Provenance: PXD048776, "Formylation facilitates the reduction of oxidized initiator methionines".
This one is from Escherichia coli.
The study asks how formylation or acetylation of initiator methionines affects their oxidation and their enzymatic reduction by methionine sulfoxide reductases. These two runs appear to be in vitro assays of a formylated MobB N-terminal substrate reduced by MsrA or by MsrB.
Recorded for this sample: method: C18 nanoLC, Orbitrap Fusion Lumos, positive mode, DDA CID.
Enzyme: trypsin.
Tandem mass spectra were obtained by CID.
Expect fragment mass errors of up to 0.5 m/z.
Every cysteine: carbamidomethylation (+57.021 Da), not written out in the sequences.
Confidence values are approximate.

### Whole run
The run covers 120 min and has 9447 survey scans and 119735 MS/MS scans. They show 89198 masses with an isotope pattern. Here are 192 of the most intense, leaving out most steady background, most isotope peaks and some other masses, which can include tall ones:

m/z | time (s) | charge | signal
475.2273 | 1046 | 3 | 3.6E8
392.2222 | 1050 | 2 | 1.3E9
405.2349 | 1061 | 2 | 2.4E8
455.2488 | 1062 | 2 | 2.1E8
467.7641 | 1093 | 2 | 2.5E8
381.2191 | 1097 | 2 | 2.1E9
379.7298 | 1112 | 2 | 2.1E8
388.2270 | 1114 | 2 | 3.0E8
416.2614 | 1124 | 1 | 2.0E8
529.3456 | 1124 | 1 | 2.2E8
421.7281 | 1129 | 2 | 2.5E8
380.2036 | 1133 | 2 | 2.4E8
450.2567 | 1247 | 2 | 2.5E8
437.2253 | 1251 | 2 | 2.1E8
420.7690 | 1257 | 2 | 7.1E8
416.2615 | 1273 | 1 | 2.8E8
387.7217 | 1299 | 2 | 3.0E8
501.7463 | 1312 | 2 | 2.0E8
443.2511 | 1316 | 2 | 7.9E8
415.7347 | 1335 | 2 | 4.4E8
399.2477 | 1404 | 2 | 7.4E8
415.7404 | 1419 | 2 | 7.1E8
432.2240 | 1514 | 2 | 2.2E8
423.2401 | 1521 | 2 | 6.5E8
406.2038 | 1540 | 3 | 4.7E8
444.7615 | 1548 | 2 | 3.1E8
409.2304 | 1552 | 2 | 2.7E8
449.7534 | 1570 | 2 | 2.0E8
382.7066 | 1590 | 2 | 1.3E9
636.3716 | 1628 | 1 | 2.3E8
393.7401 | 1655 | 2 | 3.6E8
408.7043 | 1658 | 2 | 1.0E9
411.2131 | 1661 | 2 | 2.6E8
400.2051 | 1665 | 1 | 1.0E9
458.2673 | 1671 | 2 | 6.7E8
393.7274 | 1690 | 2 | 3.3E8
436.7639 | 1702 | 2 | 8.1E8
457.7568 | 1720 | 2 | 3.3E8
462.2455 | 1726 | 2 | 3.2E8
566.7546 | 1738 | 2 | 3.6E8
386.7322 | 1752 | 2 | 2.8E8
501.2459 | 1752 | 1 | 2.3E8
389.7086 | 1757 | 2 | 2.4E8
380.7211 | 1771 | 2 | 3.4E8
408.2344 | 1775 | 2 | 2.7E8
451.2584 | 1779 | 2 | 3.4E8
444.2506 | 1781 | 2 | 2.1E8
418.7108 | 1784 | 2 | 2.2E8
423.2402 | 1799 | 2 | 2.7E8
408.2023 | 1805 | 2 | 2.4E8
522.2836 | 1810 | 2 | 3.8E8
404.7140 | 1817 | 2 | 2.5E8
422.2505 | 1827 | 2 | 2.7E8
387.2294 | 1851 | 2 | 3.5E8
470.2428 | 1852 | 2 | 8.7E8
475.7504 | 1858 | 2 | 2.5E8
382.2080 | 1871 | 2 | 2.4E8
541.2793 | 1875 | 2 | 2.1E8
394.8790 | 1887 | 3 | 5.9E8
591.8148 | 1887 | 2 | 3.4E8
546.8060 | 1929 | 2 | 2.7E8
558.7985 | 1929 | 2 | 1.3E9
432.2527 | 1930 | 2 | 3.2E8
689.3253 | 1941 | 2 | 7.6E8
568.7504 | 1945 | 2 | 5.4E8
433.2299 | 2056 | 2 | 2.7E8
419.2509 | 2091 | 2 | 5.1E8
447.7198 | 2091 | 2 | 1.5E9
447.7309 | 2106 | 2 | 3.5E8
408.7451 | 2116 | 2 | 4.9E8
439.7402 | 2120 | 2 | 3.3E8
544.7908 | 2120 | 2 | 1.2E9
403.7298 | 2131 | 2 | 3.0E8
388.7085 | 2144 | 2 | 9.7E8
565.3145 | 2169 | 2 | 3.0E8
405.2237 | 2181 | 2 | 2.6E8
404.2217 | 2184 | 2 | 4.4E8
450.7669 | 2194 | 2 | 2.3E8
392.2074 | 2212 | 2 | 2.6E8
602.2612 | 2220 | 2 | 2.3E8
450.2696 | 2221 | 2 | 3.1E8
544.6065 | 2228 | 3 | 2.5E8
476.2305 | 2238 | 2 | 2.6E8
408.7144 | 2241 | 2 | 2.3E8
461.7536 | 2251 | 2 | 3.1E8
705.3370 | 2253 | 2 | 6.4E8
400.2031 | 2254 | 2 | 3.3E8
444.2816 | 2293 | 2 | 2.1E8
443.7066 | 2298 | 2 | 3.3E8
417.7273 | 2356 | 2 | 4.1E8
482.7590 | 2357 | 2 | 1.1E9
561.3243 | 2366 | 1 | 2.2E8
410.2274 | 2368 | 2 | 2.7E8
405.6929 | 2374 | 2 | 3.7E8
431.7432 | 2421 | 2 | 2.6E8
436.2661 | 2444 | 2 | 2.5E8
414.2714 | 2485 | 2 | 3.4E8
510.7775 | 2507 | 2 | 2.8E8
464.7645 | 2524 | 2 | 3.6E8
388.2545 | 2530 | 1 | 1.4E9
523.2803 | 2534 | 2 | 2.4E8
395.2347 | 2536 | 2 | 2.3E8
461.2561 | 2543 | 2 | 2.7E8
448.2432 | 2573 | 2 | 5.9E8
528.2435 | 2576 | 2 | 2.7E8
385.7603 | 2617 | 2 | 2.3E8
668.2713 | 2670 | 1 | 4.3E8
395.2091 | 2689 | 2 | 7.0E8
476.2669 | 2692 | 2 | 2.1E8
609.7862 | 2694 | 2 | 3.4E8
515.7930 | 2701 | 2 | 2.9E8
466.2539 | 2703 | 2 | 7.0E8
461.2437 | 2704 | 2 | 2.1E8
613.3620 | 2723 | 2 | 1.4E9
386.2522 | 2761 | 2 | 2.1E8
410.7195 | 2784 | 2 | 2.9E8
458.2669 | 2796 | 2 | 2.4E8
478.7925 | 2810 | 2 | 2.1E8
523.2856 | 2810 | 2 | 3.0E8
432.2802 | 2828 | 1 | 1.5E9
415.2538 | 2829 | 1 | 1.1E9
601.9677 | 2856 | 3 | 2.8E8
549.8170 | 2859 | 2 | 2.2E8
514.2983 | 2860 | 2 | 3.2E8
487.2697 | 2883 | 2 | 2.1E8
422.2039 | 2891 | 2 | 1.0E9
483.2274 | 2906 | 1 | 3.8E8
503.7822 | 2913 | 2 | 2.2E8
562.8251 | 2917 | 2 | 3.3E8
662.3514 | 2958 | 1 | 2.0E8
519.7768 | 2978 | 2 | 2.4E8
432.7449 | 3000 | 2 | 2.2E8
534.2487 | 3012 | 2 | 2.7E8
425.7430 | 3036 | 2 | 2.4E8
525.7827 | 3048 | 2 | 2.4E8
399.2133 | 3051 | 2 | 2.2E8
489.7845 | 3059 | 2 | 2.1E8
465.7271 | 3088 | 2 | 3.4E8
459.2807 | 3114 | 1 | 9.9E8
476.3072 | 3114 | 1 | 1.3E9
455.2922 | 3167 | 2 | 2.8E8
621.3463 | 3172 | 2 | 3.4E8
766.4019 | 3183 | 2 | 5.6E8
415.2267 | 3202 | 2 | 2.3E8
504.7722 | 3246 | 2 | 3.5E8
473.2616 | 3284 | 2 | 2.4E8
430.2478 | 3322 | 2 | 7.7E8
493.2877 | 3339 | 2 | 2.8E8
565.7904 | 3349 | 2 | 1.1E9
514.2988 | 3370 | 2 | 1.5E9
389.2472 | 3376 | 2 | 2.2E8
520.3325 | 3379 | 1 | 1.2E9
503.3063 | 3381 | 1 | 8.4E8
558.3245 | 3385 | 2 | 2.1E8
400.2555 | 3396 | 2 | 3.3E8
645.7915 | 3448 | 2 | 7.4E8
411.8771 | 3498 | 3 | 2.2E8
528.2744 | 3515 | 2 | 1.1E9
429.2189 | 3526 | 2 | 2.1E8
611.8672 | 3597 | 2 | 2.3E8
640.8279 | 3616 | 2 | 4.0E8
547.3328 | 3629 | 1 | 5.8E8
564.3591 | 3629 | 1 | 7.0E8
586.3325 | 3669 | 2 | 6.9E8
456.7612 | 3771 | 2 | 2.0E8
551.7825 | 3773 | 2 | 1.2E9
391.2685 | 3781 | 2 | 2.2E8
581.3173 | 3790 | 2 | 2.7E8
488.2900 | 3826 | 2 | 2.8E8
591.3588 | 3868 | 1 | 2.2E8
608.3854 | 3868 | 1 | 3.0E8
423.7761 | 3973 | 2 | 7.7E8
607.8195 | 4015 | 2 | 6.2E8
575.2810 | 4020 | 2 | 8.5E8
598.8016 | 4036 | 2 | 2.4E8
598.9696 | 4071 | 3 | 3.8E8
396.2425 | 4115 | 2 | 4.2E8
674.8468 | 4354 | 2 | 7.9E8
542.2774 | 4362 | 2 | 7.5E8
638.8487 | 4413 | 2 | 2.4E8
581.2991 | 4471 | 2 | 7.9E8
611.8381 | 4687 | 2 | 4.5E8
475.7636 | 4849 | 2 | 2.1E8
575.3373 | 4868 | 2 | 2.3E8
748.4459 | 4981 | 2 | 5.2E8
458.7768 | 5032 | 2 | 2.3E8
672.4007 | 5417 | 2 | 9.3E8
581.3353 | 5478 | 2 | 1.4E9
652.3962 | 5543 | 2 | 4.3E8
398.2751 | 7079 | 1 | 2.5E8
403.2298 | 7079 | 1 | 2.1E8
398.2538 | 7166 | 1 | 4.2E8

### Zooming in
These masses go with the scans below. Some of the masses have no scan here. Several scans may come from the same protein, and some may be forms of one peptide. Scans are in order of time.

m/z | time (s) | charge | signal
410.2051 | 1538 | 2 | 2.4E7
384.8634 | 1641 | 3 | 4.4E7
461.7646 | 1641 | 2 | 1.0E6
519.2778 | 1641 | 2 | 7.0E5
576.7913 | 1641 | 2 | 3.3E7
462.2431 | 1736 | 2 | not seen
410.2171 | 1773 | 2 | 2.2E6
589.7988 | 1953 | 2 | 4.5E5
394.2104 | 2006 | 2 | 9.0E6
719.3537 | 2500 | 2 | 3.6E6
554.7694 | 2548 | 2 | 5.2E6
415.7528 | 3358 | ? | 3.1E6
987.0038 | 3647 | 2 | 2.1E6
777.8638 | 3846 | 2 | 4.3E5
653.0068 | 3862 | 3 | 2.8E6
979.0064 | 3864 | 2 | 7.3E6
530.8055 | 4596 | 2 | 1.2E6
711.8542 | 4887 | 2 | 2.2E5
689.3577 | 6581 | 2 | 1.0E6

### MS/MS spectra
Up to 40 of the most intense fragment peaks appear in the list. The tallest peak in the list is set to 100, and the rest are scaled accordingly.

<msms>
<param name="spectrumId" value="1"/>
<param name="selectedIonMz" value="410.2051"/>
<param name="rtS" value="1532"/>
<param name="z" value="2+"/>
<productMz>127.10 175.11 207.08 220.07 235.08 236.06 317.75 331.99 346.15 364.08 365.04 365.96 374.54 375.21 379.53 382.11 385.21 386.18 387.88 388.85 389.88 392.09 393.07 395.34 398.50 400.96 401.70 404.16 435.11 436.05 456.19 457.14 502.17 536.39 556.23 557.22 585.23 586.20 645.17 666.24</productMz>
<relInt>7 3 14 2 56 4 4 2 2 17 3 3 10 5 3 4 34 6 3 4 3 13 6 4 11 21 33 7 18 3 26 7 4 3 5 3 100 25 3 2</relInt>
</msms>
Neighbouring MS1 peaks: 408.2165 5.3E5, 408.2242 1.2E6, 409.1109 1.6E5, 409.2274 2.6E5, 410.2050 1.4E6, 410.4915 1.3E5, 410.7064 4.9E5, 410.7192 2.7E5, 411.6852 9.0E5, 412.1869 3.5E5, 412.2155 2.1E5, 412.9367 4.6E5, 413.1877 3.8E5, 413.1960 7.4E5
Shortlist: {"AM(+31.99)EAPLR": "90%"}
Source protein: Chaperonin GroEL (groEL, P0A6F7)
Fragment annotation: 175.11: y1 | 385.21: y3 | 456.19: y4 | 585.23: y5 | 374.54: y6^2+ | 235.08: b2 | 364.08: b3 | 435.11: b4 | 645.17: b6 | 346.15: b3-H2O | 207.08: a2 | 400.96: precursor-H2O^2+ | 365.04: b3 iso1 | 386.18: y3 iso1 | 436.05: b4 iso1 | 457.14: y4 iso1 | 586.20: y5 iso1

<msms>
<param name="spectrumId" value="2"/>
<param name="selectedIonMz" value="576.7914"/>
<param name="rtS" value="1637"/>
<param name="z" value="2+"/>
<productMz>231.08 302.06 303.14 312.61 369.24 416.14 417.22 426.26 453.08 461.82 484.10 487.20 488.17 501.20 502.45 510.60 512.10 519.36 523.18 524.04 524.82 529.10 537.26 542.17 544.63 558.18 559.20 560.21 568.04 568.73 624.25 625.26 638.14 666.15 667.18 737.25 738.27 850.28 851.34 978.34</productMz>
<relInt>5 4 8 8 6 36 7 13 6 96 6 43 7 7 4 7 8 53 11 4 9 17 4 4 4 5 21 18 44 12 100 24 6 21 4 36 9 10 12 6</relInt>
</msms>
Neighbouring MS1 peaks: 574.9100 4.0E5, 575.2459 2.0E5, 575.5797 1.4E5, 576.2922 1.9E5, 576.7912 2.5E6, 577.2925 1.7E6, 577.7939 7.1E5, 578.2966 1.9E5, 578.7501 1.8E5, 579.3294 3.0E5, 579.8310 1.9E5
Shortlist: {"DDANIHAIQR": "99%"}
Source protein: Phosphoheptose isomerase (gmhA, P63225)
Fragment annotation: 303.14: y2 | 416.14: y3 | 487.20: y4 | 624.25: y5 | 312.61: y5^2+ | 851.34: y7 | 426.26: y7^2+ | 461.82: y8^2+ | 519.36: y9^2+ | 231.08: b2 | 302.06: b3 | 529.10: b5 | 666.15: b6 | 850.28: b8 | 978.34: b9 | 512.10: b5-NH3 | 501.20: a5 | 638.14: a6 | 737.25: y6 or b7 | 568.04: precursor-H2O^2+ | 417.22: y3 iso1 | 488.17: y4 iso1 | 625.26: y5 iso1 | 667.18: b6 iso1

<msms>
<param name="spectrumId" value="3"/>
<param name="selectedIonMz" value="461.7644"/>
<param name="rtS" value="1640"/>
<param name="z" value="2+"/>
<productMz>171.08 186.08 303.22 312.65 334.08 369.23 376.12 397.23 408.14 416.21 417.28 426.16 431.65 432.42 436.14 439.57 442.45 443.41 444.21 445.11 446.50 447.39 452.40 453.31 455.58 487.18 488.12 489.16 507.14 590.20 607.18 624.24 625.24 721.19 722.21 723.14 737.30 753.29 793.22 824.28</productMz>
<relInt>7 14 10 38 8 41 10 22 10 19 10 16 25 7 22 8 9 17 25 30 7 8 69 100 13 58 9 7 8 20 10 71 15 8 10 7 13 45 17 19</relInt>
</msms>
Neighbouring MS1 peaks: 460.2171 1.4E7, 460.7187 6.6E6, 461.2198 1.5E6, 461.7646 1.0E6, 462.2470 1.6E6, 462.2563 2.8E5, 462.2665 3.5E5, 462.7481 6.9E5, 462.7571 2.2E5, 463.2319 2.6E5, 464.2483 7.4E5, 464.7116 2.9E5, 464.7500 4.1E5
Compared with scan 2, this peptide measures about 230.05 Da lighter. The two peak together, so the shorter may have broken off the longer in the ion source. Recurring here: scan 2's y2, y3, y4, y5, y5^2+ and y7^2+. Shifted by that mass: that scan's b6 to 436.14 (b4 here).
Shortlist: {"ANIHAIQR": "99%"}
Source protein: Phosphoheptose isomerase (gmhA, P63225)
Fragment annotation: 303.22: y2 | 416.21: y3 | 487.18: y4 | 624.24: y5 | 312.65: y5^2+ | 737.30: y6 | 369.23: y6^2+ | 426.16: y7^2+ | 186.08: b2 | 436.14: b4 | 507.14: b5 | 408.14: a4 | 452.40: precursor-H2O^2+ | 488.12: y4 iso1 | 625.24: y5 iso1

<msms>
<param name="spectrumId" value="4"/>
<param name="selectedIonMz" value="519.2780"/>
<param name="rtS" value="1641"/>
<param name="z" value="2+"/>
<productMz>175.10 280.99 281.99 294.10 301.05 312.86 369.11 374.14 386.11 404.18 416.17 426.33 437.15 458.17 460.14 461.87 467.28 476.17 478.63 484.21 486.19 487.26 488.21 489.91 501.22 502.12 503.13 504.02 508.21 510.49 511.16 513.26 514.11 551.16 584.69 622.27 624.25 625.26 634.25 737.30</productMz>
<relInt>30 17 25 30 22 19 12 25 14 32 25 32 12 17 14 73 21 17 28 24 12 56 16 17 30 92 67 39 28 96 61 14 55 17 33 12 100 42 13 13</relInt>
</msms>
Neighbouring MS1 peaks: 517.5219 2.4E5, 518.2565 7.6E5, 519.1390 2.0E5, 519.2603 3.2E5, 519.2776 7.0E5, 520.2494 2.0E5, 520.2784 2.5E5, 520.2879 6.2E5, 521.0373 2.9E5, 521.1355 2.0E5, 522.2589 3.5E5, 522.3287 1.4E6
Relative to scan 2, this peptide measures about 115.03 Da lighter. The two peak together, so the shorter may have broken off the longer in the ion source. The peaks in common include that scan's y3, y4, y5, y5^2+, y7^2+ and y8^2+. Moved by the same mass: that scan's b6 to 551.16 (b5 here).
Shortlist: {"DANIHAIQR": "99%"}
Source protein: Phosphoheptose isomerase (gmhA, P63225)
Fragment annotation: 175.10: y1 | 416.17: y3 | 487.26: y4 | 624.25: y5 | 312.86: y5^2+ | 737.30: y6 | 426.33: y7^2+ | 461.87: y8^2+ | 301.05: b3 | 551.16: b5 | 622.27: b6 | 386.11: a4 | 510.49: precursor-H2O^2+ | 511.16: precursor-NH3^2+ | 488.21: y4 iso1 | 625.26: y5 iso1

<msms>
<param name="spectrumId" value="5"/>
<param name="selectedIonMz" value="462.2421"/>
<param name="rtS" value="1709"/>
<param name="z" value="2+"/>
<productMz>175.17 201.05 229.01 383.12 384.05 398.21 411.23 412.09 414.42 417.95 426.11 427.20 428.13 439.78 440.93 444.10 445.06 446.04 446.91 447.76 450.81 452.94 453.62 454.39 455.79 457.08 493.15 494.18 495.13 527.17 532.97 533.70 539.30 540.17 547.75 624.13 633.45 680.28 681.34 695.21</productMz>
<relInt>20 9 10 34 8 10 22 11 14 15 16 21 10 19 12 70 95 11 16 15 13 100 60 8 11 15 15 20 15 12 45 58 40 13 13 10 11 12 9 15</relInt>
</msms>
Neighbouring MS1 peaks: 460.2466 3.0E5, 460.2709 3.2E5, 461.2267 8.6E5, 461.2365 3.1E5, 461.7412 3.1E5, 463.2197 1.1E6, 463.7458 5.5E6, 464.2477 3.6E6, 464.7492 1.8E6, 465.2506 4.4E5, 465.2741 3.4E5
Shortlist: {"RSLSWM(+15.99)K": "45%", "something unlisted": "55%"}
Source protein: Uncharacterized protein (ECs_4996, A0A0H3JRD3), if the peptide is right
Fragment annotation: 680.28: y5 | 444.10: b4 | 427.20: b4-NH3 | 452.94: precursor-H2O^2+

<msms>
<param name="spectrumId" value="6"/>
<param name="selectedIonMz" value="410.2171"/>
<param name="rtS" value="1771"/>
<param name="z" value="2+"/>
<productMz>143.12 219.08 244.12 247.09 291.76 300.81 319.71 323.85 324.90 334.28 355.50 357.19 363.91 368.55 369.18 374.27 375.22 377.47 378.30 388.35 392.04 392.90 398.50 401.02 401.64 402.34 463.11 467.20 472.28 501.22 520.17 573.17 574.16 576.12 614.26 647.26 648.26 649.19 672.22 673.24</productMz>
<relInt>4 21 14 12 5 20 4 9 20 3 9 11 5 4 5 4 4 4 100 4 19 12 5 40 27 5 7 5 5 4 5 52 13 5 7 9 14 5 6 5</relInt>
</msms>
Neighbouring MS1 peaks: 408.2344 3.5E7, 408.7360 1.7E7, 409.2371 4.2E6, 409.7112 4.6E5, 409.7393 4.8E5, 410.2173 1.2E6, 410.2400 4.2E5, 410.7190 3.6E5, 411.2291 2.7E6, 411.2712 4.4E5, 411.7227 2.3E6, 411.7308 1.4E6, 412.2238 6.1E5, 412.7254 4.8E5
Shortlist: {"M(+15.99)VTDLPK": "99%"}
Source protein: Chaperonin GroEL (groEL, P0A6F7)
Fragment annotation: 244.12: y2 | 357.19: y3 | 472.28: y4 | 573.17: y5 | 672.22: y6 | 247.09: b2 | 463.11: b4 | 576.12: b5 | 219.08: a2 | 401.02: precursor-H2O^2+ | 574.16: y5 iso1

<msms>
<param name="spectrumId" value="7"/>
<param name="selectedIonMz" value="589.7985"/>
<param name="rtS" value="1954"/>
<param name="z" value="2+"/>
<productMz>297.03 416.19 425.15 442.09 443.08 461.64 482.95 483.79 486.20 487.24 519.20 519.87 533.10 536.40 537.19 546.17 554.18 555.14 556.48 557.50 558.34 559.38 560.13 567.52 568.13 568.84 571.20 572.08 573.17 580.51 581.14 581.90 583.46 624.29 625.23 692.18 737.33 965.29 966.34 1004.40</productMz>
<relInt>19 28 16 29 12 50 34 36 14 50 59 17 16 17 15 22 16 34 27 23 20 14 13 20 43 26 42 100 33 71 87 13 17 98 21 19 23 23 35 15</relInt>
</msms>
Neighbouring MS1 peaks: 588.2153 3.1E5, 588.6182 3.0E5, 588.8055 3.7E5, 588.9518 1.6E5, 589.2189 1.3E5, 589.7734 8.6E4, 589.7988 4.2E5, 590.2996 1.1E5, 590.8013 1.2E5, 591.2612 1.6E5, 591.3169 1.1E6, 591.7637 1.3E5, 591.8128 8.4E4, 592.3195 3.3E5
Compared with scan 2, the neutral mass is about 26.01 Da heavier. Recurring here: that scan's y3, y4, y5, y8^2+ and y9^2+. Shifted by that mass: scan 2's b5 to 555.14, b6 to 692.18, b9 to 1004.40.
Shortlist: {"(+26.02)-DDANIHAIQR": "50%", "something unlisted": "50%"}
Source protein: Phosphoheptose isomerase (gmhA, P63225), if the peptide is right
Fragment annotation: 416.19: y3 | 487.24: y4 | 624.29: y5 | 737.33: y6 | 461.64: y8^2+ | 519.20: y9^2+ | 442.09: b4 | 555.14: b5 | 692.18: b6 | 1004.40: b9 | 425.15: b4-NH3 | 580.51: precursor-H2O^2+ | 625.23: y5 iso1

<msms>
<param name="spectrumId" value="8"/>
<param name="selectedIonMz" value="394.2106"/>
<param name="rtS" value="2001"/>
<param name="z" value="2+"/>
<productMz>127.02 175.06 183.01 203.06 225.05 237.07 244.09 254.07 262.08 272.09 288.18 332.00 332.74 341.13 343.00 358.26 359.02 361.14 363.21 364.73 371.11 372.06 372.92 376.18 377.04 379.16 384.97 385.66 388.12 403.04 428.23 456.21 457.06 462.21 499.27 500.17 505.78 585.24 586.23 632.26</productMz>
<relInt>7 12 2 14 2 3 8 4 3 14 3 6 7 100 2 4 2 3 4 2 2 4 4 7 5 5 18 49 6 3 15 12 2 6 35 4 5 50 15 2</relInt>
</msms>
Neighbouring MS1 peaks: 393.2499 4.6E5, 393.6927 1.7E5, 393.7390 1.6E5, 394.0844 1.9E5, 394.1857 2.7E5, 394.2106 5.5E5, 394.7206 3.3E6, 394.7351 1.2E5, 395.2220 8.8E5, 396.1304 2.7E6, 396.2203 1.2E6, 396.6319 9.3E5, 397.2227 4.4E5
Compared with scan 1, the neutral mass is about 31.99 Da lighter. Shared peaks include scan 1's y4 and y5. Shifted by that mass: that scan's b2 to 203.06, b3 to 332.00, b4 to 403.04.
Shortlist: {"AMEAPLR": "99%"}
Source protein: Chaperonin GroEL (groEL, P0A6F7)
Fragment annotation: 288.18: y2 | 456.21: y4 | 585.24: y5 | 203.06: b2 | 332.00: b3 | 403.04: b4 | 500.17: b5 | 175.06: y1 or a2 | 457.06: y4 iso1 | 586.23: y5 iso1

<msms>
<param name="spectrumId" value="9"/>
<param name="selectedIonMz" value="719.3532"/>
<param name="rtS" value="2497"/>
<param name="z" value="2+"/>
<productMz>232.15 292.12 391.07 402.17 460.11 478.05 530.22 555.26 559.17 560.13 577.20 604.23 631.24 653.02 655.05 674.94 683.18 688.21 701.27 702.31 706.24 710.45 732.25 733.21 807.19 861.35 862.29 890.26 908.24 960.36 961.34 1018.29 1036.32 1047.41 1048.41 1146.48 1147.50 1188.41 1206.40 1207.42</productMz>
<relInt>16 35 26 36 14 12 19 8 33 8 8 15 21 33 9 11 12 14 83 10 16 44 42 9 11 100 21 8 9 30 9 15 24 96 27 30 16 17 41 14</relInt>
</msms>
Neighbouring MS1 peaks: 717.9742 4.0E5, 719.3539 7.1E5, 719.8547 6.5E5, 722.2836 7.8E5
Shortlist: {"M(+31.99)QVSVETTQGLGR": "85%", "something unlisted": "15%"}
Source protein: Trigger factor (tig, P0A851)
Fragment annotation: 232.15: y2 | 402.17: y4 | 530.22: y5 | 631.24: y6 | 732.25: y7 | 861.35: y8 | 960.36: y9 | 1047.41: y10 | 1146.48: y11 | 292.12: b2 | 391.07: b3 | 478.05: b4 | 577.20: b5 | 706.24: b6 | 807.19: b7 | 908.24: b8 | 1036.32: b9 | 1206.40: b11 | 460.11: b4-H2O | 559.17: b5-H2O | 688.21: b6-H2O | 890.26: b8-H2O | 1018.29: b9-H2O | 1188.41: b11-H2O | 710.45: precursor-H2O^2+ | 733.21: y7 iso1 | 862.29: y8 iso1 | 961.34: y9 iso1 | 1048.41: y10 iso1 | 1147.50: y11 iso1 | 1207.42: b11 iso1

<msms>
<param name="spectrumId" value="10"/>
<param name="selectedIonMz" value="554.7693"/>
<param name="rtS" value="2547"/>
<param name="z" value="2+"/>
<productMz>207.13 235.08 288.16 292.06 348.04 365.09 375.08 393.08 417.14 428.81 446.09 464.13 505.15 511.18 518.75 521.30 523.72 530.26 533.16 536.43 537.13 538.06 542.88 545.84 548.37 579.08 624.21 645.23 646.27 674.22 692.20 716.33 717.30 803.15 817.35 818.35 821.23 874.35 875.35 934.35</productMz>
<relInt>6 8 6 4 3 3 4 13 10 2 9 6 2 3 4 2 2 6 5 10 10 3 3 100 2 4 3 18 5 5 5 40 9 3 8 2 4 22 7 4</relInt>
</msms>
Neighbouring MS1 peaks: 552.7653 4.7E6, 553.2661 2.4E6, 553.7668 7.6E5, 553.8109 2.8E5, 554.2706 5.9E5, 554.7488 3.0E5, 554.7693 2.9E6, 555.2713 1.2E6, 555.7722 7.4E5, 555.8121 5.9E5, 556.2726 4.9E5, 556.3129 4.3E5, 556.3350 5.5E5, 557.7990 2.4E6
Shortlist: {"M(+31.99)AGTADIEIR": "85%", "something unlisted": "15%"}
Source protein: Phosphoheptose isomerase (gmhA, P63225)
Fragment annotation: 288.16: y2 | 417.14: y3 | 530.26: y4 | 645.23: y5 | 716.33: y6 | 817.35: y7 | 874.35: y8 | 235.08: b2 | 292.06: b3 | 393.08: b4 | 464.13: b5 | 579.08: b6 | 692.20: b7 | 821.23: b8 | 934.35: b9 | 375.08: b4-H2O | 446.09: b5-H2O | 674.22: b7-H2O | 207.13: a2 | 365.09: a4 | 545.84: precursor-H2O^2+ | 646.27: y5 iso1 | 717.30: y6 iso1 | 818.35: y7 iso1 | 875.35: y8 iso1

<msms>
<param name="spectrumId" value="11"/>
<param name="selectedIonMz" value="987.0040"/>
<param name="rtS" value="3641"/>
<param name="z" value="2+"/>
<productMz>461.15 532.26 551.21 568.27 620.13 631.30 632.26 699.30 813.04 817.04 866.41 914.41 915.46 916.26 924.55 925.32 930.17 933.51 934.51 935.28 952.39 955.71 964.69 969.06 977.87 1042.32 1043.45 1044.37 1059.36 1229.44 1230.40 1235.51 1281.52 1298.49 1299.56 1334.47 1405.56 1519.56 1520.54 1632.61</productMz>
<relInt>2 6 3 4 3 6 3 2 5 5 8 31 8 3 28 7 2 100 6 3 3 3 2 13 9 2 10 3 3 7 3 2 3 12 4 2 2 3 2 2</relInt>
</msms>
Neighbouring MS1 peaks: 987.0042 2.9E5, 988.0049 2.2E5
Shortlist: {"QIVLNCGEEP(+15.99)SVVANTVK": "35%", "something unlisted": "65%"}
Source protein: Chaperonin GroEL (groEL, P0A6F7), if the peptide is right
Fragment annotation: 461.15: y4 | 532.26: y5 | 631.30: y6 | 1059.36: y10 | 1405.56: y13 | 1519.56: y14 | 1632.61: y15 | 817.04: y15^2+ | 866.41: y16^2+ | 568.27: b5 | 914.41: b8 | 1043.45: b9 | 551.21: b5-NH3 | 977.87: precursor-H2O^2+ | 632.26: y6 iso1 | 915.46: b8 iso1 | 1044.37: b9 iso1 | 1520.54: y14 iso1

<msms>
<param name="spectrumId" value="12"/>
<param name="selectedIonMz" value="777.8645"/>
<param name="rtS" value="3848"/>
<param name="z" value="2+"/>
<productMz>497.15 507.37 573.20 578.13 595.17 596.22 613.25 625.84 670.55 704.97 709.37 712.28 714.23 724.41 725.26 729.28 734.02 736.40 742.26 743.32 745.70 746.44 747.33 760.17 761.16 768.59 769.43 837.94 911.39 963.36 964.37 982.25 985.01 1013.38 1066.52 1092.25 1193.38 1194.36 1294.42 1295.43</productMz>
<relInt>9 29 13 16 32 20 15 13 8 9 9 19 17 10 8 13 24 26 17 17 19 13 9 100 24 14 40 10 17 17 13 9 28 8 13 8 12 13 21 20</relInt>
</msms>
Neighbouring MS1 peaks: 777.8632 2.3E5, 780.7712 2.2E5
Relative to scan 6, this peptide measures about 735.29 Da heavier. The peaks in common include that scan's y5. Shifted by that mass: that scan's b2 to 982.25 (b8 here), y3 to 1092.25 (y9 here).
Shortlist: {"M(+15.99)ITTECMVTDLPK": "85%", "something unlisted": "15%"}
Source protein: Chaperonin GroEL (groEL, P0A6F7)
Fragment annotation: 573.20: y5 | 963.36: y8 | 1092.25: y9 | 1193.38: y10 | 1294.42: y11 | 982.25: b8 | 1295.43: y11 iso1

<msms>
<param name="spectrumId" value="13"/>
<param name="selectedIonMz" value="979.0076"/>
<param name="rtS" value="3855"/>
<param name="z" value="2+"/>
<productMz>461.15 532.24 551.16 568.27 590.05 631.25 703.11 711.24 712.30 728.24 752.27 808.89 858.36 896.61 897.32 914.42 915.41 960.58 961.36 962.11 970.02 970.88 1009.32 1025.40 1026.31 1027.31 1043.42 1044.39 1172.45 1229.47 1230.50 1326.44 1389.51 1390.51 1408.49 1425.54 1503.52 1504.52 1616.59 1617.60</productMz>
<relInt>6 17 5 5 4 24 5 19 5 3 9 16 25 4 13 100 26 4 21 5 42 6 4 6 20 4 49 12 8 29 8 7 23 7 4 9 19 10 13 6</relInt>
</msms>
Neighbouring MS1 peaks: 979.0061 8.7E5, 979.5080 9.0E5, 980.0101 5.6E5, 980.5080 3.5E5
Shortlist: {"QIVLNCGEEPSVVANTVK": "99%"}
Source protein: Chaperonin GroEL (groEL, P0A6F7)
Fragment annotation: 461.15: y4 | 532.24: y5 | 631.25: y6 | 914.42: y9 | 1043.42: y10 | 1172.45: y11 | 1229.47: y12 | 1389.51: y13 | 1503.52: y14 | 752.27: y14^2+ | 1616.59: y15 | 808.89: y15^2+ | 858.36: y16^2+ | 568.27: b5 | 728.24: b6 | 1326.44: b12 | 1425.54: b13 | 551.16: b5-NH3 | 711.24: b6-NH3 | 1026.31: b9-NH3 | 1408.49: b13-NH3 | 897.32: b8-NH3 or y9-NH3 | 970.02: precursor-H2O^2+ | 915.41: y9 iso1 | 1027.31: b9-NH3 iso1 | 1044.39: y10 iso1 | 1230.50: y12 iso1 | 1390.51: y13 iso1 | 1504.52: y14 iso1 | 1617.60: y15 iso1

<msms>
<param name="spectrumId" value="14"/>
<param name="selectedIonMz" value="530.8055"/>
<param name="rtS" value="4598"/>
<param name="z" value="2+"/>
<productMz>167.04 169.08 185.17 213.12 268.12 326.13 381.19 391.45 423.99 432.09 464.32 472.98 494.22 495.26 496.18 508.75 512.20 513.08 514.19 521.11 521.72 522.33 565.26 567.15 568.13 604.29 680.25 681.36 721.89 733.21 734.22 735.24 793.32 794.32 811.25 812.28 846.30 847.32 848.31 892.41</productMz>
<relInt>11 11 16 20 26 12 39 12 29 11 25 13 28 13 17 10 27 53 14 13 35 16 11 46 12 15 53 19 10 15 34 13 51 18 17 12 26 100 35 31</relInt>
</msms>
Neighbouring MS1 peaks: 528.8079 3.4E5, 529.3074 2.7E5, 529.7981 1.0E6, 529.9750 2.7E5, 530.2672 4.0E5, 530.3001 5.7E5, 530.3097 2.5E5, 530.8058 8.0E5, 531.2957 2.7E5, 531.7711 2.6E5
Shortlist: {"(+26.02)-AAVLLADSFK": "70%", "something unlisted": "30%"}
Source protein: Phosphoheptose isomerase (gmhA, P63225), if the peptide is right
Fragment annotation: 496.18: y4 | 567.15: y5 | 680.25: y6 | 793.32: y7 | 892.41: y8 | 169.08: b2 | 268.12: b3 | 494.22: b5 | 565.26: b6 | 381.19: b4 or y3 | 521.72: precursor-H2O^2+ | 568.13: y5 iso1 | 681.36: y6 iso1 | 794.32: y7 iso1

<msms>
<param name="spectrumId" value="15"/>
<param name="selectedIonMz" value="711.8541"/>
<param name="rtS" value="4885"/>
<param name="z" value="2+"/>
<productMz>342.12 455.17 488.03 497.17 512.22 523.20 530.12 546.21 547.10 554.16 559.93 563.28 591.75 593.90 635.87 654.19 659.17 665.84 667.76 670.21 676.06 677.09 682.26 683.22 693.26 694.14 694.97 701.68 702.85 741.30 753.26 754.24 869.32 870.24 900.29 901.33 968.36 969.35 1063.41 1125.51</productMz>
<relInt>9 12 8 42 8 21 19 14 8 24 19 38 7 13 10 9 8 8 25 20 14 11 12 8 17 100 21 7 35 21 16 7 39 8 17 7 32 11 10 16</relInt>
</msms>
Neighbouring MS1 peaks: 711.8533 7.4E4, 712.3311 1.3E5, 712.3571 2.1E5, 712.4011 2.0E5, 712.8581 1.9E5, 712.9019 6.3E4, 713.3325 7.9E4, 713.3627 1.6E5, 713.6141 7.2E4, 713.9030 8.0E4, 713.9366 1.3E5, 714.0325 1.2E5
Shortlist: {"DPELVQAFYNAR": "99%"}
Source protein: NAD-dependent protein deacylase (cobB, Q8X8E0)
Fragment annotation: 523.20: y4 | 670.21: y5 | 741.30: y6 | 869.32: y7 | 968.36: y8 | 455.17: b4 | 554.16: b5 | 682.26: b6 | 753.26: b7 | 900.29: b8 | 1063.41: b9 | 342.12: b3 or y3-H2O | 654.19: y11^2+ or a6 | 702.85: precursor-H2O^2+ | 754.24: b7 iso1 | 870.24: y7 iso1 | 901.33: b8 iso1 | 969.35: y8 iso1

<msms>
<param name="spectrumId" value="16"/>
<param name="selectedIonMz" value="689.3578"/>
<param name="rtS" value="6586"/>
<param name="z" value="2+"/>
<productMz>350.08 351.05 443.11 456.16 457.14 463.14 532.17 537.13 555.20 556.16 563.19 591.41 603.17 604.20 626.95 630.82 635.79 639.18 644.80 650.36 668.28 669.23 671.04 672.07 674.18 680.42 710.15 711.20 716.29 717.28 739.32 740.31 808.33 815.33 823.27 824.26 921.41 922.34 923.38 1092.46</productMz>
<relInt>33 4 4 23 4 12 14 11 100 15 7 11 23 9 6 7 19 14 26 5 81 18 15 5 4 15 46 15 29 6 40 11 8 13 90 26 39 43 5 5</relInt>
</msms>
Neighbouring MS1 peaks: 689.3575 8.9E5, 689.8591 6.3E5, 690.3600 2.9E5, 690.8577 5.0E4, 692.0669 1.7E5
Shortlist: {"GDLGLVIACLP(+15.99)YA": "30%", "something unlisted": "70%"}
Source protein: Large ribosomal subunit protein bL35 (rpmI, P0A7Q2), if the peptide is right
Fragment annotation: 639.18: y5 | 710.15: y6 | 823.27: y7 | 922.34: y8 | 1092.46: y10 | 456.16: b5 | 555.20: b6 | 668.28: b7 | 739.32: b8 | 537.13: b6-H2O | 650.36: b7-H2O | 680.42: precursor-H2O^2+ | 457.14: b5 iso1 | 556.16: b6 iso1 | 669.23: b7 iso1 | 711.20: y6 iso1 | 740.31: b8 iso1 | 824.26: y7 iso1 | 923.38: y8 iso1

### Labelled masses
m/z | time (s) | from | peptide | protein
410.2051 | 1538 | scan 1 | AM(+31.99)EAPLR | groEL
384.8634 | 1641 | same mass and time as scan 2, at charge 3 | DDANIHAIQR | gmhA
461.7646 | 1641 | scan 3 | ANIHAIQR | gmhA
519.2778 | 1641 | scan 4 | DANIHAIQR | gmhA
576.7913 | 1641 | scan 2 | DDANIHAIQR | gmhA
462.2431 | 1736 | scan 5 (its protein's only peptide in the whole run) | RSLSWM(+15.99)K (only a guess) | Uncharacterized protein (A0A0H3JRD3), if the peptide is right (rests on one peptide)
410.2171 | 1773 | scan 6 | M(+15.99)VTDLPK | groEL
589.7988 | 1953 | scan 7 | (+26.02)-DDANIHAIQR (uncertain) | gmhA, if the peptide is right
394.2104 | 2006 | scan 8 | AMEAPLR | groEL
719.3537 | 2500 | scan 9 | M(+31.99)QVSVETTQGLGR | tig
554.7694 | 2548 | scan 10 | M(+31.99)AGTADIEIR | gmhA
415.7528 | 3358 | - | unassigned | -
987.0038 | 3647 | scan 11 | QIVLNCGEEP(+15.99)SVVANTVK (only a guess) | groEL, if the peptide is right
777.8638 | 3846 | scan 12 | M(+15.99)ITTECMVTDLPK | groEL
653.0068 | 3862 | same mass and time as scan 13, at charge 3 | QIVLNCGEEPSVVANTVK | groEL
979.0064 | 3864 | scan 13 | QIVLNCGEEPSVVANTVK | groEL
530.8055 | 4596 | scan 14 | (+26.02)-AAVLLADSFK (uncertain) | gmhA, if the peptide is right
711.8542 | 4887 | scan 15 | DPELVQAFYNAR | cobB
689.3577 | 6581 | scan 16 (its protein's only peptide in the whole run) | GDLGLVIACLP(+15.99)YA (only a guess) | rpmI, if the peptide is right (rests on one peptide)

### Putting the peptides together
- Scans 1, 6, 8, 12 and 13: 4 peptides of Chaperonin GroEL (groEL, P0A6F7). These scans cover residues 446-470 and 514-526 of its 548 residues. Scan 11 may belong here too.
- Scans 2, 3, 4 and 10: 4 peptides of Phosphoheptose isomerase (gmhA, P63225). These scans cover residues 23-32 and 152-161 of its 192 residues. Scans 7 and 14 may belong here too.